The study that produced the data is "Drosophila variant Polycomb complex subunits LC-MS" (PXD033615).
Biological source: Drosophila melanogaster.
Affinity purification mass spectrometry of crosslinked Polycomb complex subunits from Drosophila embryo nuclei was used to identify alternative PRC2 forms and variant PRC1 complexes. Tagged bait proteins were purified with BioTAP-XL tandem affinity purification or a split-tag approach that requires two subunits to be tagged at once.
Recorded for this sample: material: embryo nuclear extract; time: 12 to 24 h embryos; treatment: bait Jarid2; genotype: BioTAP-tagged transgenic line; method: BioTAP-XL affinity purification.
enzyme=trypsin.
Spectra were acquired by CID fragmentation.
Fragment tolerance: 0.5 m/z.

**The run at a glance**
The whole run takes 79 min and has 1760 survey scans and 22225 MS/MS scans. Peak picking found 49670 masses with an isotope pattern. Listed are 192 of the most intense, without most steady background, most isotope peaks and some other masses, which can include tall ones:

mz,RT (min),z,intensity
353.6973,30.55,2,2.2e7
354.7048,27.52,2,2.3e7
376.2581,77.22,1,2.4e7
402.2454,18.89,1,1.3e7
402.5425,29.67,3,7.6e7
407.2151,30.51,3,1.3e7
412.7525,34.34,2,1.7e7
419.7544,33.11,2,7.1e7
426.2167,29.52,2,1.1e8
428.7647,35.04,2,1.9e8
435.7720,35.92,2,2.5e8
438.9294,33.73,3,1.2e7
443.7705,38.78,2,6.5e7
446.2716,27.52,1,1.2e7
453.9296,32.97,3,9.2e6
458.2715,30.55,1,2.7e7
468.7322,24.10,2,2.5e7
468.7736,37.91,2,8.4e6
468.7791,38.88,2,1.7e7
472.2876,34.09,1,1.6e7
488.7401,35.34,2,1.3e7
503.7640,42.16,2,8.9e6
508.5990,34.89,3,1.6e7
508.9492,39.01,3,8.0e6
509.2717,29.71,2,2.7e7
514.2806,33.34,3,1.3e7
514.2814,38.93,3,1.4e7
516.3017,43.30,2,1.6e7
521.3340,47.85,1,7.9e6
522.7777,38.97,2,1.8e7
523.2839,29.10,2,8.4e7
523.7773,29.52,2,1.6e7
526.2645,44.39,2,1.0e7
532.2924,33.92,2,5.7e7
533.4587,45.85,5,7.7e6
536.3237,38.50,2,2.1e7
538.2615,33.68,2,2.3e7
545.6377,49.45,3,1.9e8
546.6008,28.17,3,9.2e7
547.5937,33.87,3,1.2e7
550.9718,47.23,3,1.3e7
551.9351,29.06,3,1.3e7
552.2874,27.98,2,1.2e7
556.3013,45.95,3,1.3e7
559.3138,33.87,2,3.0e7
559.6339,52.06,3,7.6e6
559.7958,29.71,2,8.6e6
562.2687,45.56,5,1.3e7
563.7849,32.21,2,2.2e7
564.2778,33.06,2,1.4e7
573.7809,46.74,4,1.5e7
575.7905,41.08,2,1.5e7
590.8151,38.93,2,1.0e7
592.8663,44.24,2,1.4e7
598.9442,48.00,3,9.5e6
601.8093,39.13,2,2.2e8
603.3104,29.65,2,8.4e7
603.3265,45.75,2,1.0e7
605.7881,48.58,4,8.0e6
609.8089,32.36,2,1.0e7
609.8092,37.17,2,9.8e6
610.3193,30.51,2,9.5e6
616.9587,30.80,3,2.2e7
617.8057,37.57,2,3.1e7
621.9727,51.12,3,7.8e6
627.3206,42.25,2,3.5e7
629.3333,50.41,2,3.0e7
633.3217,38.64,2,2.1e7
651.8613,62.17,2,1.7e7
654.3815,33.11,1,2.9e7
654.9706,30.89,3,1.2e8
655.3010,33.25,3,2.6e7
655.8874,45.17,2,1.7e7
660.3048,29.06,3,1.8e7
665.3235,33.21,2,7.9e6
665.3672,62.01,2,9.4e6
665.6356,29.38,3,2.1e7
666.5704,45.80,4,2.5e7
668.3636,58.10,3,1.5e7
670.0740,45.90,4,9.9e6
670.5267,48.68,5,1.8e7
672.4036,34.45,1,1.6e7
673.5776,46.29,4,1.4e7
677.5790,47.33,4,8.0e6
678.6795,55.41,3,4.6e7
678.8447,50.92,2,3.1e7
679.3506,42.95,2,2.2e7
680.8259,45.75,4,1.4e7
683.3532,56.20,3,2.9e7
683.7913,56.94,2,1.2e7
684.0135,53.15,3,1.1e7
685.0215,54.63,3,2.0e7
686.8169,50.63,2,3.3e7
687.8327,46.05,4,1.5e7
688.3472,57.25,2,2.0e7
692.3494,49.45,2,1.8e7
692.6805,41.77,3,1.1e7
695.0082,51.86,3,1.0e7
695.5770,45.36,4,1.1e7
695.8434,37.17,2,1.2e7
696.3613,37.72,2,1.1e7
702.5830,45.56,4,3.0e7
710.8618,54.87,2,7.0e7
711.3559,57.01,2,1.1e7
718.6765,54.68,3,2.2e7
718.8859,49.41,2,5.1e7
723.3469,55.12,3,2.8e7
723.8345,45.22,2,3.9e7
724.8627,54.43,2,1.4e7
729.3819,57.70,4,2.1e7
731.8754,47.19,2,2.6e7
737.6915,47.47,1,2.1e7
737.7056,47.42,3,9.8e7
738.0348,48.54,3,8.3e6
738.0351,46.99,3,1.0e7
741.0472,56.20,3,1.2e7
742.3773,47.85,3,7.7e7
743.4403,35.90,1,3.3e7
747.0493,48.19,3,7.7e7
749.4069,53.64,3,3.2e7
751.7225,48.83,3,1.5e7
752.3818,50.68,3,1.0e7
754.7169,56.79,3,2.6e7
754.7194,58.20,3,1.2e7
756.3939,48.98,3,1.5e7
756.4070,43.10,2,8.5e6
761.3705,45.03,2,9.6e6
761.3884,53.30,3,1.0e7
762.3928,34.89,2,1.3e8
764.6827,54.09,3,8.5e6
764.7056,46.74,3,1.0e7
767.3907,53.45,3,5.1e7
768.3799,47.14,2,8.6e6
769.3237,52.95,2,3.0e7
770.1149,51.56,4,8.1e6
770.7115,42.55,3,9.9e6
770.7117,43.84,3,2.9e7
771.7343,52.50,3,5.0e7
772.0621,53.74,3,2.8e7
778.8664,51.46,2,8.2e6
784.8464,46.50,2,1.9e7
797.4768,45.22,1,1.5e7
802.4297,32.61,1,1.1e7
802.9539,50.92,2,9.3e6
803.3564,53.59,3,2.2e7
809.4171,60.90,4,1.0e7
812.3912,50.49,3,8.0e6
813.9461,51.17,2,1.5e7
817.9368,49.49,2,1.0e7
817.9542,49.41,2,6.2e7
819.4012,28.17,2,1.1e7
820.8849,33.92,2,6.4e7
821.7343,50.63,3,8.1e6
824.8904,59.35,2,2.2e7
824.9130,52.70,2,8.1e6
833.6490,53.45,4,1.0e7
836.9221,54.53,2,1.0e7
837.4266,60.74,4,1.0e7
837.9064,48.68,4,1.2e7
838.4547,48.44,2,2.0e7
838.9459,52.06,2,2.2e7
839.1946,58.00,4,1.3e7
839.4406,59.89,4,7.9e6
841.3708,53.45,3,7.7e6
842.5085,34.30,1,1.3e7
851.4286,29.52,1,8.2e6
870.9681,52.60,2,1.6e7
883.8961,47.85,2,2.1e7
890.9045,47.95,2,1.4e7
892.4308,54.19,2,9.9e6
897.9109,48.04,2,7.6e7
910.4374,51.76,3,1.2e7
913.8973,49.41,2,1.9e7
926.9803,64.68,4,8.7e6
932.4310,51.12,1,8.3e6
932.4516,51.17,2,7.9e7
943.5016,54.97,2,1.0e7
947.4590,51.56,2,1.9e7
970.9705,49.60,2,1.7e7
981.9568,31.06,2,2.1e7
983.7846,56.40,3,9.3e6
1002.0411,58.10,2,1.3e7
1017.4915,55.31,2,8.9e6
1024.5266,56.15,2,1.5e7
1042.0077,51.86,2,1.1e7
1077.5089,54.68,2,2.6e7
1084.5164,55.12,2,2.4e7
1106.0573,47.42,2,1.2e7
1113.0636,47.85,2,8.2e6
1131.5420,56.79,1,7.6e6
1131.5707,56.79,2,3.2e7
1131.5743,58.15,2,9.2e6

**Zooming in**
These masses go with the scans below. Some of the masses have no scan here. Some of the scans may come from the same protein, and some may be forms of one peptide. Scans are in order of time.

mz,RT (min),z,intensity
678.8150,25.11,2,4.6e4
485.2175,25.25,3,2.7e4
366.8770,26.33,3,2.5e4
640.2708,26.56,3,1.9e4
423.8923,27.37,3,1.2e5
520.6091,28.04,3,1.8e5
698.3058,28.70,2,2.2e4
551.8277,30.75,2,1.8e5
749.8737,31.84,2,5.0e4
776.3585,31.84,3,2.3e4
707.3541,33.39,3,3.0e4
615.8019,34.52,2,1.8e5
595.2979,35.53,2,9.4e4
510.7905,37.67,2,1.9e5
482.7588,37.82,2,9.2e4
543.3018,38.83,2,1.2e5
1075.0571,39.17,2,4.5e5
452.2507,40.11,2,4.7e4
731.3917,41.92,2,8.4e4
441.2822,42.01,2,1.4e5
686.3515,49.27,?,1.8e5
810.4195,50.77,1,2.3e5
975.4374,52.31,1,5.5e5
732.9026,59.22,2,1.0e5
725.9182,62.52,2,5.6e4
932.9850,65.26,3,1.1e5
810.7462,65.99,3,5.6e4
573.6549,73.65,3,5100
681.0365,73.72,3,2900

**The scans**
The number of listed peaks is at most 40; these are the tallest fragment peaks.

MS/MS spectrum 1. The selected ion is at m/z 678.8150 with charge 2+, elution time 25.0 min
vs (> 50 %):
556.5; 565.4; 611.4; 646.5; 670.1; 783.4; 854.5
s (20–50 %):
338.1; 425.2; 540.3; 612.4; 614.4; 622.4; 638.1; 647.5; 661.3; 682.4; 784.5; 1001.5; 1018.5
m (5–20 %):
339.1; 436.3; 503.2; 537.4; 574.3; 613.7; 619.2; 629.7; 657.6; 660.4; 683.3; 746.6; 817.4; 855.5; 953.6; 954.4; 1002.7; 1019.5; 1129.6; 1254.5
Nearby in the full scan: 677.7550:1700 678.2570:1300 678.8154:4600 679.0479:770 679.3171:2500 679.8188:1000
Interpretation: INQM(ox)ATAADSYR
Estimated confidence: 0.99
Protein: Structural maintenance of chromosomes protein (SMC3, Q24098)
Fragment assignments:
  338.1 y2
  425.2 y3
  540.3 y4
  611.4 y5
  682.4 y6
  783.4 y7
  854.5 y8
  1001.5 y9
  1129.6 y10
  565.4 y10^2
  622.4 y11^2
  503.2 b4
  574.3 b5
  746.6 b7
  817.4 b8
  556.5 b5-18 or y10-18^2
  670.1 parent-18^2
  612.4 y5+i
  683.3 y6+i
  784.5 y7+i
  855.5 y8+i
  1002.7 y9+i

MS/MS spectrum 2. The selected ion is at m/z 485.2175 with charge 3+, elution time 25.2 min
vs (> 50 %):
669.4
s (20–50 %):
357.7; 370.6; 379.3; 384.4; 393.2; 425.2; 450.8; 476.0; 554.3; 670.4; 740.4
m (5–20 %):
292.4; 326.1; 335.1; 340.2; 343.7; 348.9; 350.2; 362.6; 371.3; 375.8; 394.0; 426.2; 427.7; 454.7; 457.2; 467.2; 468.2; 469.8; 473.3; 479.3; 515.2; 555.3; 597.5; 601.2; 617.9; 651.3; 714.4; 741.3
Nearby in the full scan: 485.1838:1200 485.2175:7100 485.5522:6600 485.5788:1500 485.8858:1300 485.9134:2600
Interpretation: SM(ox)HTQLADESYR
Estimated confidence: 0.98
Protein: GM14617p (Mccc1, Q9V9T5)
Fragment assignments:
  425.2 y3
  554.3 y4
  669.4 y5
  740.4 y6
  473.3 b4
  601.2 b5
  714.4 b6
  357.7 b6^2
  393.2 b7^2
  450.8 b8^2
  515.2 b9^2
  651.3 y5-18
  384.4 b7-18^2
  479.3 parent-18^3
  555.3 y4+i
  670.4 y5+i
  741.3 y6+i

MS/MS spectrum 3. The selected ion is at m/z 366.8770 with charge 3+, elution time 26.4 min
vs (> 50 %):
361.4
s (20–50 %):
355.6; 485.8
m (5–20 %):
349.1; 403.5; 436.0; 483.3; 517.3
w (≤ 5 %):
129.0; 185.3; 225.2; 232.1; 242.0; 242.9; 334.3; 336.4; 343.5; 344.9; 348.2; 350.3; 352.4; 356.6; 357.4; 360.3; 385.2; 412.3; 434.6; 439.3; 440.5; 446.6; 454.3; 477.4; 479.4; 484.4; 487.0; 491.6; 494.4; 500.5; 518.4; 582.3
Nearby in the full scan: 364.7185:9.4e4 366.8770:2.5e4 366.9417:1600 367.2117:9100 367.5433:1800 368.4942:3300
Interpretation: KFQLVNHGR
Estimated confidence: 0.99
Protein: Combgap, isoform L (cg, A8DYD1)
Fragment assignments:
  232.1 y2
  483.3 y4
  582.3 y5
  412.3 y7^2
  485.8 y8^2
  517.3 b4
  403.5 y7-18^2 or y7-17^2
  484.4 y4+i

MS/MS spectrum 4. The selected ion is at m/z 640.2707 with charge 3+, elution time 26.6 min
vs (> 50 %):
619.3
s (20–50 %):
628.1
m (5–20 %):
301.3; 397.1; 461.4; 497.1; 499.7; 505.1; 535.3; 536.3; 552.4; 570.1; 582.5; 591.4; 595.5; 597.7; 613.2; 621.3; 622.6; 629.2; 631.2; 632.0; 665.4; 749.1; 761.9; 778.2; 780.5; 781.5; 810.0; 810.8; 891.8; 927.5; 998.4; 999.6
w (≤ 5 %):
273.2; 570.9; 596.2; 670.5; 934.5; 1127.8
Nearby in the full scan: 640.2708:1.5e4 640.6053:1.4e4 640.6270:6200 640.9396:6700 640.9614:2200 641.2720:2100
Interpretation: HYPHEQEAM(ox)DLEM(ox)EK
Estimated confidence: 0.99
Protein: Ribbon, isoform C (rib, A0A0B4KFC4)
Fragment assignments:
  552.4 y4
  665.4 y5
  780.5 y6
  927.5 y7
  998.4 y8
  810.0 y13^2
  891.8 y14^2
  301.3 b2
  535.3 b4
  397.1 b6^2
  461.4 b7^2
  497.1 b8^2
  628.1 b10^2
  749.1 b12^2
  273.2 a2
  781.5 y6+i
  999.6 y8+i

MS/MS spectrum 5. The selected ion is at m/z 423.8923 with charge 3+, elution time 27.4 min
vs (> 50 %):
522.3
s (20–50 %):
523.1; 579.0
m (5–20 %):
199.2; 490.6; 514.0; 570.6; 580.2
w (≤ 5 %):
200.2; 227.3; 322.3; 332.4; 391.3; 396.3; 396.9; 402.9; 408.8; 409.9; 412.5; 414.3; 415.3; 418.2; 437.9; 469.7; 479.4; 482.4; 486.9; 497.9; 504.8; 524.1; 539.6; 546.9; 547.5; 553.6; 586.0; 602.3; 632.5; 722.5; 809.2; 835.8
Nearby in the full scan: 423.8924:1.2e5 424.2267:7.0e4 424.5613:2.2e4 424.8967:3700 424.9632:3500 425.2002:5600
Interpretation: LIAHINEM(ox)GQK
Estimated confidence: 0.99
Protein: Negative elongation factor B (NELF-B, Q9Y113)
Fragment assignments:
  332.4 y3
  479.4 y4
  722.5 y6
  522.3 y9^2
  579.0 y10^2
  227.3 b2
  396.3 b7^2
  199.2 a2

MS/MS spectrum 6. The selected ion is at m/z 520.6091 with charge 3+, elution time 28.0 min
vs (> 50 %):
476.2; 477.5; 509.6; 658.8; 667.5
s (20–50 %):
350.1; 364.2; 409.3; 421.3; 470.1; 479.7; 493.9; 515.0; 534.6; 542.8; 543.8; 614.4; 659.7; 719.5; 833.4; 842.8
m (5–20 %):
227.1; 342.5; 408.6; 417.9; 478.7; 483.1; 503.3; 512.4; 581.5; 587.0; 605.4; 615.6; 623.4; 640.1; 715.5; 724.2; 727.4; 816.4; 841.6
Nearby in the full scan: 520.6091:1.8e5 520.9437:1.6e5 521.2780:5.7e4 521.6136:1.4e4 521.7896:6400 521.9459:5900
Interpretation: ILHHLINNEGM(ox)PR
Estimated confidence: 0.99
Protein: Negative elongation factor B (NELF-B, Q9Y113)
Fragment assignments:
  476.2 y4
  605.4 y5
  719.5 y6
  833.4 y7
  667.5 y11^2
  724.2 y12^2
  227.1 b2
  614.4 b5
  727.4 b6
  841.6 b7
  421.3 b7^2
  542.8 b9^2
  364.2 b3 or b6^2

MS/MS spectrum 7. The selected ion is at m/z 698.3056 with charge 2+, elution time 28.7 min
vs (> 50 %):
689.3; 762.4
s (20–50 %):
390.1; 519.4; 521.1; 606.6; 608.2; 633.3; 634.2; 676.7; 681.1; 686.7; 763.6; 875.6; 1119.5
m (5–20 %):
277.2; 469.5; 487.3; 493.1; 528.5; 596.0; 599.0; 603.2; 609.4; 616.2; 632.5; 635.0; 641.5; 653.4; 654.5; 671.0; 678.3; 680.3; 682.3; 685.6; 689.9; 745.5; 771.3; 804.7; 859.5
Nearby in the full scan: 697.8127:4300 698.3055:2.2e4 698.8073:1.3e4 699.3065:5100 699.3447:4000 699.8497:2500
Interpretation: FEDEIENESQR
Estimated confidence: 0.99
Protein: Structural maintenance of chromosomes protein (SMC1, Q9VCD8)
Fragment assignments:
  390.1 y3
  519.4 y4
  633.3 y5
  762.4 y6
  875.6 y7
  1119.5 y9
  277.2 b2
  521.1 b4
  634.2 b5
  859.5 b7-18
  493.1 a4
  616.2 b5-18 or y5-17
  689.3 parent-18^2
  763.6 y6+i

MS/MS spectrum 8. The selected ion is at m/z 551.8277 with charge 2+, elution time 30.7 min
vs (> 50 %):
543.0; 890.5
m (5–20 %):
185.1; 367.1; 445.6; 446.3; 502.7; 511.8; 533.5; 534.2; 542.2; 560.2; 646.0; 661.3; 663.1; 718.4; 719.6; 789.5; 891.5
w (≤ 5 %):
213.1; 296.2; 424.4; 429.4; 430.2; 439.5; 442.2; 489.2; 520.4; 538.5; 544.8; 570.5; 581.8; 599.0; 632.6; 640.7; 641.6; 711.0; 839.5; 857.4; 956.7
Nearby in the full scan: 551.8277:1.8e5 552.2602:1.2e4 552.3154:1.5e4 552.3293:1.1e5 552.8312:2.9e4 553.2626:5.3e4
Interpretation: VITAGGASTVVK
Estimated confidence: 0.99
Protein: Combgap, isoform L (cg, A8DYD1)
Fragment assignments:
  446.3 y4
  661.3 y7
  718.4 y8
  789.5 y9
  890.5 y10
  502.7 y11^2
  213.1 b2
  442.2 b5
  857.4 b10
  956.7 b11
  296.2 b3-18
  424.4 b5-18
  839.5 b10-18
  185.1 a2
  543.0 parent-18^2
  719.6 y8+i
  891.5 y10+i

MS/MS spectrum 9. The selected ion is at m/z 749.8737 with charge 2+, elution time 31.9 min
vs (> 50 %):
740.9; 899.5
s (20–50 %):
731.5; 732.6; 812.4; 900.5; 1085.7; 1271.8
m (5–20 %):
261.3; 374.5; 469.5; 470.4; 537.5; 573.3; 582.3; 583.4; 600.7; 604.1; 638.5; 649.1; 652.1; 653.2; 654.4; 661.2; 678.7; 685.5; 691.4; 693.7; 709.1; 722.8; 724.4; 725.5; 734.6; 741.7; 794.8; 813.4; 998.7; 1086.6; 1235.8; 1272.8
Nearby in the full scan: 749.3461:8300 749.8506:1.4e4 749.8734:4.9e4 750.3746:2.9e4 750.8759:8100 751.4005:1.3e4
Interpretation: INGESVSSSTYLNK
Estimated confidence: 0.99
Protein: Structural maintenance of chromosomes protein (SMC1, Q9VCD8)
Fragment assignments:
  261.3 y2
  374.5 y3
  537.5 y4
  638.5 y5
  725.5 y6
  812.4 y7
  899.5 y8
  998.7 y9
  1085.7 y10
  1271.8 y12
  693.7 y13^2
  600.7 b6
  582.3 b6-18
  583.4 b6-17
  740.9 parent-18^2
  813.4 y7+i
  900.5 y8+i
  1086.6 y10+i
  1272.8 y12+i

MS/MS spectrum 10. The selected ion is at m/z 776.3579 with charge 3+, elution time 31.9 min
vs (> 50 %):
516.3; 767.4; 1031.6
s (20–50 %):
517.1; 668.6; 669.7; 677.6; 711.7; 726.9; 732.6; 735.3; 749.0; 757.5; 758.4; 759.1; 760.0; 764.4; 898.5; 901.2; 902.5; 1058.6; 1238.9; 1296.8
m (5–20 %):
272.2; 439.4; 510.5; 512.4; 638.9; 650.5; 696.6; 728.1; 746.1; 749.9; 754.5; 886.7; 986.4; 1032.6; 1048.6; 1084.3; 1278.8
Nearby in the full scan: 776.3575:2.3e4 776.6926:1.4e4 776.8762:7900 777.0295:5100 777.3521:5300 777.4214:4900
Interpretation: NVLAQANPADSSQPGPM(ox)NAN(deam)GEK
Estimated confidence: 0.45
Alternatives: NVLAQANPADSSQPGPM(ox)N(deam)ANGEK - 0.10
Positional isomers that this scan does not fully resolve.
Protein: Ribbon, isoform C (rib, A0A0B4KFC4), if the peptide is right
Fragment assignments (first sequence):
  439.4 y8^2
  1031.6 y10
  516.3 y10^2
  711.7 b7
  1296.8 b13
  1048.6 y21-18^2
  1278.8 b13-18
  1032.6 y10+i

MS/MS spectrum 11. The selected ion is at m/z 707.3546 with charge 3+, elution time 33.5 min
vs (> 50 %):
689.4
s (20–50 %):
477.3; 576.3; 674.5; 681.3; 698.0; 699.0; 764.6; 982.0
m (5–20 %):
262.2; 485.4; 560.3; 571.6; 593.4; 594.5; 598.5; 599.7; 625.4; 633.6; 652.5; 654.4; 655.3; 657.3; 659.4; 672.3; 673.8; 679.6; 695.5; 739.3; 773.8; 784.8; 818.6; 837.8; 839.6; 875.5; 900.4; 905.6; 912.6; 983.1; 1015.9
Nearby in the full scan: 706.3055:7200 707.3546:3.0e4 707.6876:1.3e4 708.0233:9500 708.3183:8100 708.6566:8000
Interpretation: unknown

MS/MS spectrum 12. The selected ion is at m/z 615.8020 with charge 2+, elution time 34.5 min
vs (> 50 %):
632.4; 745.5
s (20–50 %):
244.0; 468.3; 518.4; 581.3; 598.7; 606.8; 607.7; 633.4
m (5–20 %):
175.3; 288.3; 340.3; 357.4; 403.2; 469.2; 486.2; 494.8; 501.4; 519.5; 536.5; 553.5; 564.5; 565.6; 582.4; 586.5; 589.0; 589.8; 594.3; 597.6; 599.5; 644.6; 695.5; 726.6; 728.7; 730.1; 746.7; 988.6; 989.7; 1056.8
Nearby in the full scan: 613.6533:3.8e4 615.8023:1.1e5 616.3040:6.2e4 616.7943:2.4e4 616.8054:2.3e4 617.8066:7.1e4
Interpretation: EIDQLNDDIR
Estimated confidence: 0.99
Protein: Structural maintenance of chromosomes protein (SMC3, Q24098)
Fragment assignments:
  175.3 y1
  288.3 y2
  403.2 y3
  518.4 y4
  632.4 y5
  745.5 y6
  988.6 y8
  494.8 y8^2
  486.2 b4
  501.4 y4-17
  340.3 b3-18
  468.3 b4-18
  581.3 b5-18
  695.5 b6-18
  606.8 parent-18^2
  519.5 y4+i
  633.4 y5+i
  989.7 y8+i

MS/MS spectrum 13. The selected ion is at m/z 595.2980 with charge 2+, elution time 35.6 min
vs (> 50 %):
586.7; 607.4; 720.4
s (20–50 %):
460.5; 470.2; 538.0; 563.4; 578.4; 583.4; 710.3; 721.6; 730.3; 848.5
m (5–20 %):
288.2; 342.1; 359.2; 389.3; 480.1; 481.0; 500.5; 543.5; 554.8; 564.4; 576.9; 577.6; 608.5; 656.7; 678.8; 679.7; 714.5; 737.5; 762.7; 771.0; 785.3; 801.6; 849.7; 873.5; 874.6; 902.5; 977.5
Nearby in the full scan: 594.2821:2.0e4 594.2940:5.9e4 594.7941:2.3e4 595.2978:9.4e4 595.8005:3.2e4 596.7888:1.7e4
Interpretation: DPEQLM(ox)ATLR
Estimated confidence: 0.99
Protein: DNA-directed RNA polymerase II subunit RPB2 (Polr2B, P08266)
Fragment assignments:
  288.2 y2
  389.3 y3
  460.5 y4
  607.4 y5
  720.4 y6
  848.5 y7
  977.5 y8
  538.0 y9^2
  342.1 b3
  470.2 b4
  583.4 b5
  730.3 b6
  902.5 b8
  586.7 parent-18^2
  608.5 y5+i
  721.6 y6+i
  849.7 y7+i

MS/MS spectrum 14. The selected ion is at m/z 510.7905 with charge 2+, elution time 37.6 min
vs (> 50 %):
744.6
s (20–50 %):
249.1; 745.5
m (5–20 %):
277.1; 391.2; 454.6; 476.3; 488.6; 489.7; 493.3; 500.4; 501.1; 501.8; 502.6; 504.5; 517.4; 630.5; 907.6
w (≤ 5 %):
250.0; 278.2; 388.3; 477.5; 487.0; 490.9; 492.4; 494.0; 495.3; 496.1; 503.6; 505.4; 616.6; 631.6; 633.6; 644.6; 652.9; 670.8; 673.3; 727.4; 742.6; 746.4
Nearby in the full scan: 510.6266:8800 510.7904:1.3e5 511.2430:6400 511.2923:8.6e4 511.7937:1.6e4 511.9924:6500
Interpretation: IYNIEIQK
Estimated confidence: 0.99
Protein: Structural maintenance of chromosomes protein (SMC3, Q24098)
Fragment assignments:
  388.3 y3
  517.4 y4
  630.5 y5
  744.6 y6
  907.6 y7
  277.1 b2
  391.2 b3
  504.5 b4
  500.4 y4-17
  727.4 y6-17
  249.1 a2
  476.3 a4
  501.8 parent-18^2
  502.6 parent-17^2
  631.6 y5+i
  745.5 y6+i

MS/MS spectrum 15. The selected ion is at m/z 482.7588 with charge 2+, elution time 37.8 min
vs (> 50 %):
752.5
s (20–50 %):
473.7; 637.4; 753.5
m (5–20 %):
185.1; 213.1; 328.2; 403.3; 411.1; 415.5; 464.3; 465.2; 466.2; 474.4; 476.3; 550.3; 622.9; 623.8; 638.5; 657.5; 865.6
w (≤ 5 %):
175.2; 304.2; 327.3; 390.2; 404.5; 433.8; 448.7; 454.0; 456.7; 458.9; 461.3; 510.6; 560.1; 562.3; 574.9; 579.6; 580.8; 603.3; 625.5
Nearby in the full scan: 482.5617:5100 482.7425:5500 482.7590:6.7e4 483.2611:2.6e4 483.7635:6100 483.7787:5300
Interpretation: VLDSFVER
Estimated confidence: 0.99
Protein: Structural maintenance of chromosomes protein (SMC3, Q24098)
Fragment assignments:
  175.2 y1
  304.2 y2
  403.3 y3
  550.3 y4
  637.4 y5
  752.5 y6
  865.6 y7
  213.1 b2
  328.2 b3
  562.3 b5
  185.1 a2
  473.7 parent-18^2
  638.5 y5+i
  753.5 y6+i

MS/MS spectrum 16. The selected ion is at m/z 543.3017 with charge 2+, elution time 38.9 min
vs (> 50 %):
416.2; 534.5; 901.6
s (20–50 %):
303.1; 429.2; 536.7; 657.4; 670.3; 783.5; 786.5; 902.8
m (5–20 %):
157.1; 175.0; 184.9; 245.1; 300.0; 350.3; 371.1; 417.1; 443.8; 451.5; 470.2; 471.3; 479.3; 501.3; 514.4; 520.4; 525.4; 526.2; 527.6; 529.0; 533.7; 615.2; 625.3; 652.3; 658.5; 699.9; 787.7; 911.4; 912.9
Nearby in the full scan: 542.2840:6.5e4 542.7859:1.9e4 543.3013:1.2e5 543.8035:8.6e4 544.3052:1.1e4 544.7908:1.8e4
Interpretation: ALDELQLQR
Estimated confidence: 0.99
Protein: Structural maintenance of chromosomes protein (SMC3, Q24098)
Fragment assignments:
  175.0 y1
  303.1 y2
  416.2 y3
  657.4 y5
  786.5 y6
  901.6 y7
  300.0 b3
  429.2 b4
  670.3 b6
  783.5 b7
  911.4 b8
  652.3 b6-18
  157.1 a2
  534.5 parent-18^2
  417.1 y3+i
  658.5 y5+i
  902.8 y7+i

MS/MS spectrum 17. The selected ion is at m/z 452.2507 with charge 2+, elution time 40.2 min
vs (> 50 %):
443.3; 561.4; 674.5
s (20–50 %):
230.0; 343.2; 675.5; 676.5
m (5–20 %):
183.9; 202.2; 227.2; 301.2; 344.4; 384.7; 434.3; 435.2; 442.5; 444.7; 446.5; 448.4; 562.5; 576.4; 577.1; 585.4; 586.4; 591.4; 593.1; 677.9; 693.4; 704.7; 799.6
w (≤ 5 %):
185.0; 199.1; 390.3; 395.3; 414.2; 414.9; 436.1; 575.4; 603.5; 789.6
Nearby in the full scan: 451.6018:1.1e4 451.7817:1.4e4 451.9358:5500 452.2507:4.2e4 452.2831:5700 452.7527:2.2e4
Interpretation: NDIIFGPK
Estimated confidence: 0.99
Protein: CP60 (Map60, Q24147)
Fragment assignments:
  301.2 y3
  448.4 y4
  561.4 y5
  674.5 y6
  789.6 y7
  395.3 y7^2
  230.0 b2
  343.2 b3
  603.5 b5
  227.2 y2-17
  585.4 b5-18
  586.4 b5-17
  202.2 a2
  575.4 a5
  443.3 parent-18^2
  562.5 y5+i
  675.5 y6+i

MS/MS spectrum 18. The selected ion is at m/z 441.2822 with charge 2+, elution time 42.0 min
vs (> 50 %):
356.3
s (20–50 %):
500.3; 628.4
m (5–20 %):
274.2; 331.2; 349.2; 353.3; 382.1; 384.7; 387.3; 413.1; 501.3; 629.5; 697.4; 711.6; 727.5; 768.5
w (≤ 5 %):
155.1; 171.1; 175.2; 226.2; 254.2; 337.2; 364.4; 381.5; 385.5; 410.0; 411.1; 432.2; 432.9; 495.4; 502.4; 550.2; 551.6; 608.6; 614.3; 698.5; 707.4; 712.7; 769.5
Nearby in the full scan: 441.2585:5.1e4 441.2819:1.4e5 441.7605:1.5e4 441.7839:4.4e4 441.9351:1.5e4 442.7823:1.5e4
Interpretation: GPVQILVR
Estimated confidence: 0.99
Protein: DNA-directed RNA polymerase II subunit RPB2 (Polr2B, P08266)
Fragment assignments:
  175.2 y1
  274.2 y2
  387.3 y3
  500.3 y4
  628.4 y5
  727.5 y6
  155.1 b2
  254.2 b3
  382.1 b4
  495.4 b5
  707.4 b7
  226.2 a3
  629.5 y5+i

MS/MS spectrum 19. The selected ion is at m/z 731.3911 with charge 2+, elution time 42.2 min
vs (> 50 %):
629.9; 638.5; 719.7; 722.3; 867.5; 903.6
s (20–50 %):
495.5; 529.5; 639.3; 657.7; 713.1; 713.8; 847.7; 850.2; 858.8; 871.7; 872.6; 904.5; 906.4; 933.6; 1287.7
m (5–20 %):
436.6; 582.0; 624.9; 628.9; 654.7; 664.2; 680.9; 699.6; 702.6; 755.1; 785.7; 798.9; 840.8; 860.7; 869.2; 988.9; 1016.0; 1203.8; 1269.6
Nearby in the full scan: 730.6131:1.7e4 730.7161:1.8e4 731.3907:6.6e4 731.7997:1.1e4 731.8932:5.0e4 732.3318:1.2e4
Interpretation: SVLM(ox)TEQQQLLR
Estimated confidence: 0.99
Protein: Structural maintenance of chromosomes protein (SMC3, Q24098)
Fragment assignments:
  529.5 y4
  657.7 y5
  785.7 y6
  582.0 y9^2
  638.5 y10^2
  933.6 b8
  1287.7 b11
  1269.6 b11-18
  722.3 parent-18^2

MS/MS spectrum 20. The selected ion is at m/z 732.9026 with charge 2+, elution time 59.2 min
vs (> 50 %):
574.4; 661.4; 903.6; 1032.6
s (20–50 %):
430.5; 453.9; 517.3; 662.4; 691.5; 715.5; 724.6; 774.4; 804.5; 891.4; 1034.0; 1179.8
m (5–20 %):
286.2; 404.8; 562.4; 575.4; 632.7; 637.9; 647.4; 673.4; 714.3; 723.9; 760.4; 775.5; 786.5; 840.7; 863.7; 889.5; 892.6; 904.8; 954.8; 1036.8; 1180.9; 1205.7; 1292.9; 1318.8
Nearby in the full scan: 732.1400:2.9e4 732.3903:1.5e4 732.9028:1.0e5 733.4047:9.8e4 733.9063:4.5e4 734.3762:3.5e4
Interpretation: TALFEEISGSGLLK
Estimated confidence: 0.99
Protein: Structural maintenance of chromosomes protein (SMC1, Q9VCD8)
Fragment assignments:
  430.5 y4
  517.3 y5
  574.4 y6
  661.4 y7
  774.4 y8
  903.6 y9
  1032.6 y10
  1179.8 y11
  1292.9 y12
  286.2 b3
  562.4 b5
  691.5 b6
  804.5 b7
  891.4 b8
  1205.7 b12
  1318.8 b13
  673.4 b6-18
  786.5 b7-18
  723.9 parent-18^2
  575.4 y6+i
  662.4 y7+i
  775.5 y8+i
  892.6 b8+i
  1180.9 y11+i

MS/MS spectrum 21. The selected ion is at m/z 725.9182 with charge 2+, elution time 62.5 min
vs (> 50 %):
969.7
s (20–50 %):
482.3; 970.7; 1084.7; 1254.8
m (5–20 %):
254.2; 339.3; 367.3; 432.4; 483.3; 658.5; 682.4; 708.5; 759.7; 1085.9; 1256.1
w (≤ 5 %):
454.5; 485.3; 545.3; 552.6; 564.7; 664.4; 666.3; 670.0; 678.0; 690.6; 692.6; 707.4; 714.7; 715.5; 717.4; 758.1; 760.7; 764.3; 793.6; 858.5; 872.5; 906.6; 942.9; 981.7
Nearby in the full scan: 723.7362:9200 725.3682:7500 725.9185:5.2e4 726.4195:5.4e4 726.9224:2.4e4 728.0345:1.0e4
Interpretation: PVGLDPITLLQER
Estimated confidence: 0.99
Protein: ATP-dependent helicase brm (brm, P25439)
Fragment assignments:
  432.4 y3
  545.3 y4
  658.5 y5
  759.7 y6
  969.7 y8
  485.3 y8^2
  1084.7 y9
  1254.8 y11
  254.2 b3
  367.3 b4
  482.3 b5
  692.6 b7
  793.6 b8
  906.6 b9
  339.3 a4
  454.5 a5
  664.4 a7
  483.3 b5+i
  760.7 y6+i
  970.7 y8+i

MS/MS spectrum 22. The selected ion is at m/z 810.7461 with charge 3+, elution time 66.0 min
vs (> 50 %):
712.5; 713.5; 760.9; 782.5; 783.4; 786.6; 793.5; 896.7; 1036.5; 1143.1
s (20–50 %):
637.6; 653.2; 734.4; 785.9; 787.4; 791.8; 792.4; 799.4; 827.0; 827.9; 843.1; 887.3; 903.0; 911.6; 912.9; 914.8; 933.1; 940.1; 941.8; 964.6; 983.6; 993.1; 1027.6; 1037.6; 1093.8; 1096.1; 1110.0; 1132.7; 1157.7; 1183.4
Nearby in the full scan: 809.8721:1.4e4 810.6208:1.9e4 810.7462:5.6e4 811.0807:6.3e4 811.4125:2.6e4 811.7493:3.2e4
Interpretation: NEVVNLLESAGFSSSNPYYIVK
Estimated confidence: 0.90
Protein: Structural maintenance of chromosomes protein (SMC3, Q24098)
Fragment assignments:
  896.7 y7
  983.6 y8
  1157.7 y10
  653.2 y11^2
  911.6 b8
  637.6 b12^2
  1036.5 b19^2
  1027.6 b19-18^2
  782.5 y6 or b7

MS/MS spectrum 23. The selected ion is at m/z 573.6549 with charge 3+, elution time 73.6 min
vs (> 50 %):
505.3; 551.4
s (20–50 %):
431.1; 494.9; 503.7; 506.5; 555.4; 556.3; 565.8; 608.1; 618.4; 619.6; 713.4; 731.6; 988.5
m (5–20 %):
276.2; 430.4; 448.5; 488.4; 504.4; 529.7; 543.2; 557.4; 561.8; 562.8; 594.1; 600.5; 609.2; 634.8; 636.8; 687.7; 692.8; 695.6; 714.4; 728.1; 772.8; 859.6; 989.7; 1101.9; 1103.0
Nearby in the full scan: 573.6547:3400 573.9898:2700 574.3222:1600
Interpretation: HVFDTIFQILGTSIK
Estimated confidence: 0.99
Protein: Condensin complex subunit 1 (Cap-D2, Q9VAJ1)
Fragment assignments:
  448.5 y4
  505.3 y5
  618.4 y6
  731.6 y7
  859.6 y8
  430.4 y8^2
  503.7 y9^2
  713.4 b6
  431.1 b7^2
  988.5 b8
  551.4 b9^2
  608.1 b10^2
  636.8 b11^2
  494.9 b8^2 or y9-18^2
  600.5 y6-18 or b5
  714.4 b6+i
  989.7 b8+i

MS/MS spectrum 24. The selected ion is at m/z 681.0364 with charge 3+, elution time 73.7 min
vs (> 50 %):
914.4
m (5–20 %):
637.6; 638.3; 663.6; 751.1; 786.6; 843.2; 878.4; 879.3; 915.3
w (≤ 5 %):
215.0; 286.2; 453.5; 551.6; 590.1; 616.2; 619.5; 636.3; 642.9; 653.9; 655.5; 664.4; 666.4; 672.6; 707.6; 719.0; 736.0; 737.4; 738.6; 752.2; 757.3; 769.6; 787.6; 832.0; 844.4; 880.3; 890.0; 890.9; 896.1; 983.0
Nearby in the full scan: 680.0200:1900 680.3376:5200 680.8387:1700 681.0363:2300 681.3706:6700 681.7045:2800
Interpretation: TIAALALLFSTHSFHPAPF
Estimated confidence: 0.99
Protein: Structural maintenance of chromosomes protein (SMC1, Q9VCD8)
Fragment assignments:
  786.6 y14^2
  843.2 y15^2
  878.4 y16^2
  215.0 b2
  286.2 b3
  737.4 b14^2
  890.0 b17^2
  636.3 b7-18
  914.4 b9 or y17^2

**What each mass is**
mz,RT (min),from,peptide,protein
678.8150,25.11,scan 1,INQM(ox)ATAADSYR,SMC3
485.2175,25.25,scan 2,SM(ox)HTQLADESYR,Mccc1
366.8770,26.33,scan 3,KFQLVNHGR,"Combgap, isoform L (A8DYD1)"
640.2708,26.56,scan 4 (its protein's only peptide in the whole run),HYPHEQEAM(ox)DLEM(ox)EK,rib (rests on one peptide)
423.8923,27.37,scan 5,LIAHINEM(ox)GQK,NELF-B
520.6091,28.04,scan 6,ILHHLINNEGM(ox)PR,NELF-B
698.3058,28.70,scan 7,FEDEIENESQR,SMC1
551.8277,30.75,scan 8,VITAGGASTVVK,"Combgap, isoform L (A8DYD1)"
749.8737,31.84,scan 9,INGESVSSSTYLNK,SMC1
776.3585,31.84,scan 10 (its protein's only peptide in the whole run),NVLAQANPADSSQPGPM(ox)NAN(deam)GEK (only a guess),"rib, if the peptide is right (rests on one peptide)"
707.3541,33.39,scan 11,not assigned,-
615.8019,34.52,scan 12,EIDQLNDDIR,SMC3
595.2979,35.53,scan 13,DPEQLM(ox)ATLR,Polr2B
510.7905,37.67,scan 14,IYNIEIQK,SMC3
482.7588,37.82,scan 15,VLDSFVER,SMC3
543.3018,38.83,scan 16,ALDELQLQR,SMC3
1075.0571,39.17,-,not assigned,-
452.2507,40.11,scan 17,NDIIFGPK,Map60
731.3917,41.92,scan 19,SVLM(ox)TEQQQLLR,SMC3
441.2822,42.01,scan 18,GPVQILVR,Polr2B
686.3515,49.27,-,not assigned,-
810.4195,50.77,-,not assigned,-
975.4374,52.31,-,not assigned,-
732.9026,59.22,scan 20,TALFEEISGSGLLK,SMC1
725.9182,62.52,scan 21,PVGLDPITLLQER,brm
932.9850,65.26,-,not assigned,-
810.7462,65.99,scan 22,NEVVNLLESAGFSSSNPYYIVK,SMC3
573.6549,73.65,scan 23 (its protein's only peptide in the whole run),HVFDTIFQILGTSIK,Cap-D2 (rests on one peptide)
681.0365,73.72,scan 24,TIAALALLFSTHSFHPAPF,SMC1

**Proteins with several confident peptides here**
- Scans 1, 12, 14, 15, 16, 19 and 22: 7 peptides of Structural maintenance of chromosomes protein (SMC3, Q24098). These scans cover residues 150-171, 175-186, 269-277, 286-293, 320-331, 546-553 and 827-836 of its 1231 residues.
- Scans 3 and 8: 2 peptides of Combgap, isoform L (cg, A8DYD1). These scans cover residues 89-100 and 444-452 of its 837 residues.
- Scans 5 and 6: 2 peptides of Negative elongation factor B (NELF-B, Q9Y113). These scans cover residues 83-93 and 329-341 of its 594 residues.
- Scans 7, 9, 20 and 24: 4 peptides of Structural maintenance of chromosomes protein (SMC1, Q9VCD8). These scans cover residues 130-143, 175-188, 373-383 and 1147-1165 of its 1238 residues.
- Scans 13 and 18: 2 peptides of DNA-directed RNA polymerase II subunit RPB2 (Polr2B, P08266). These scans cover residues 580-589 and 1067-1074 of its 1176 residues.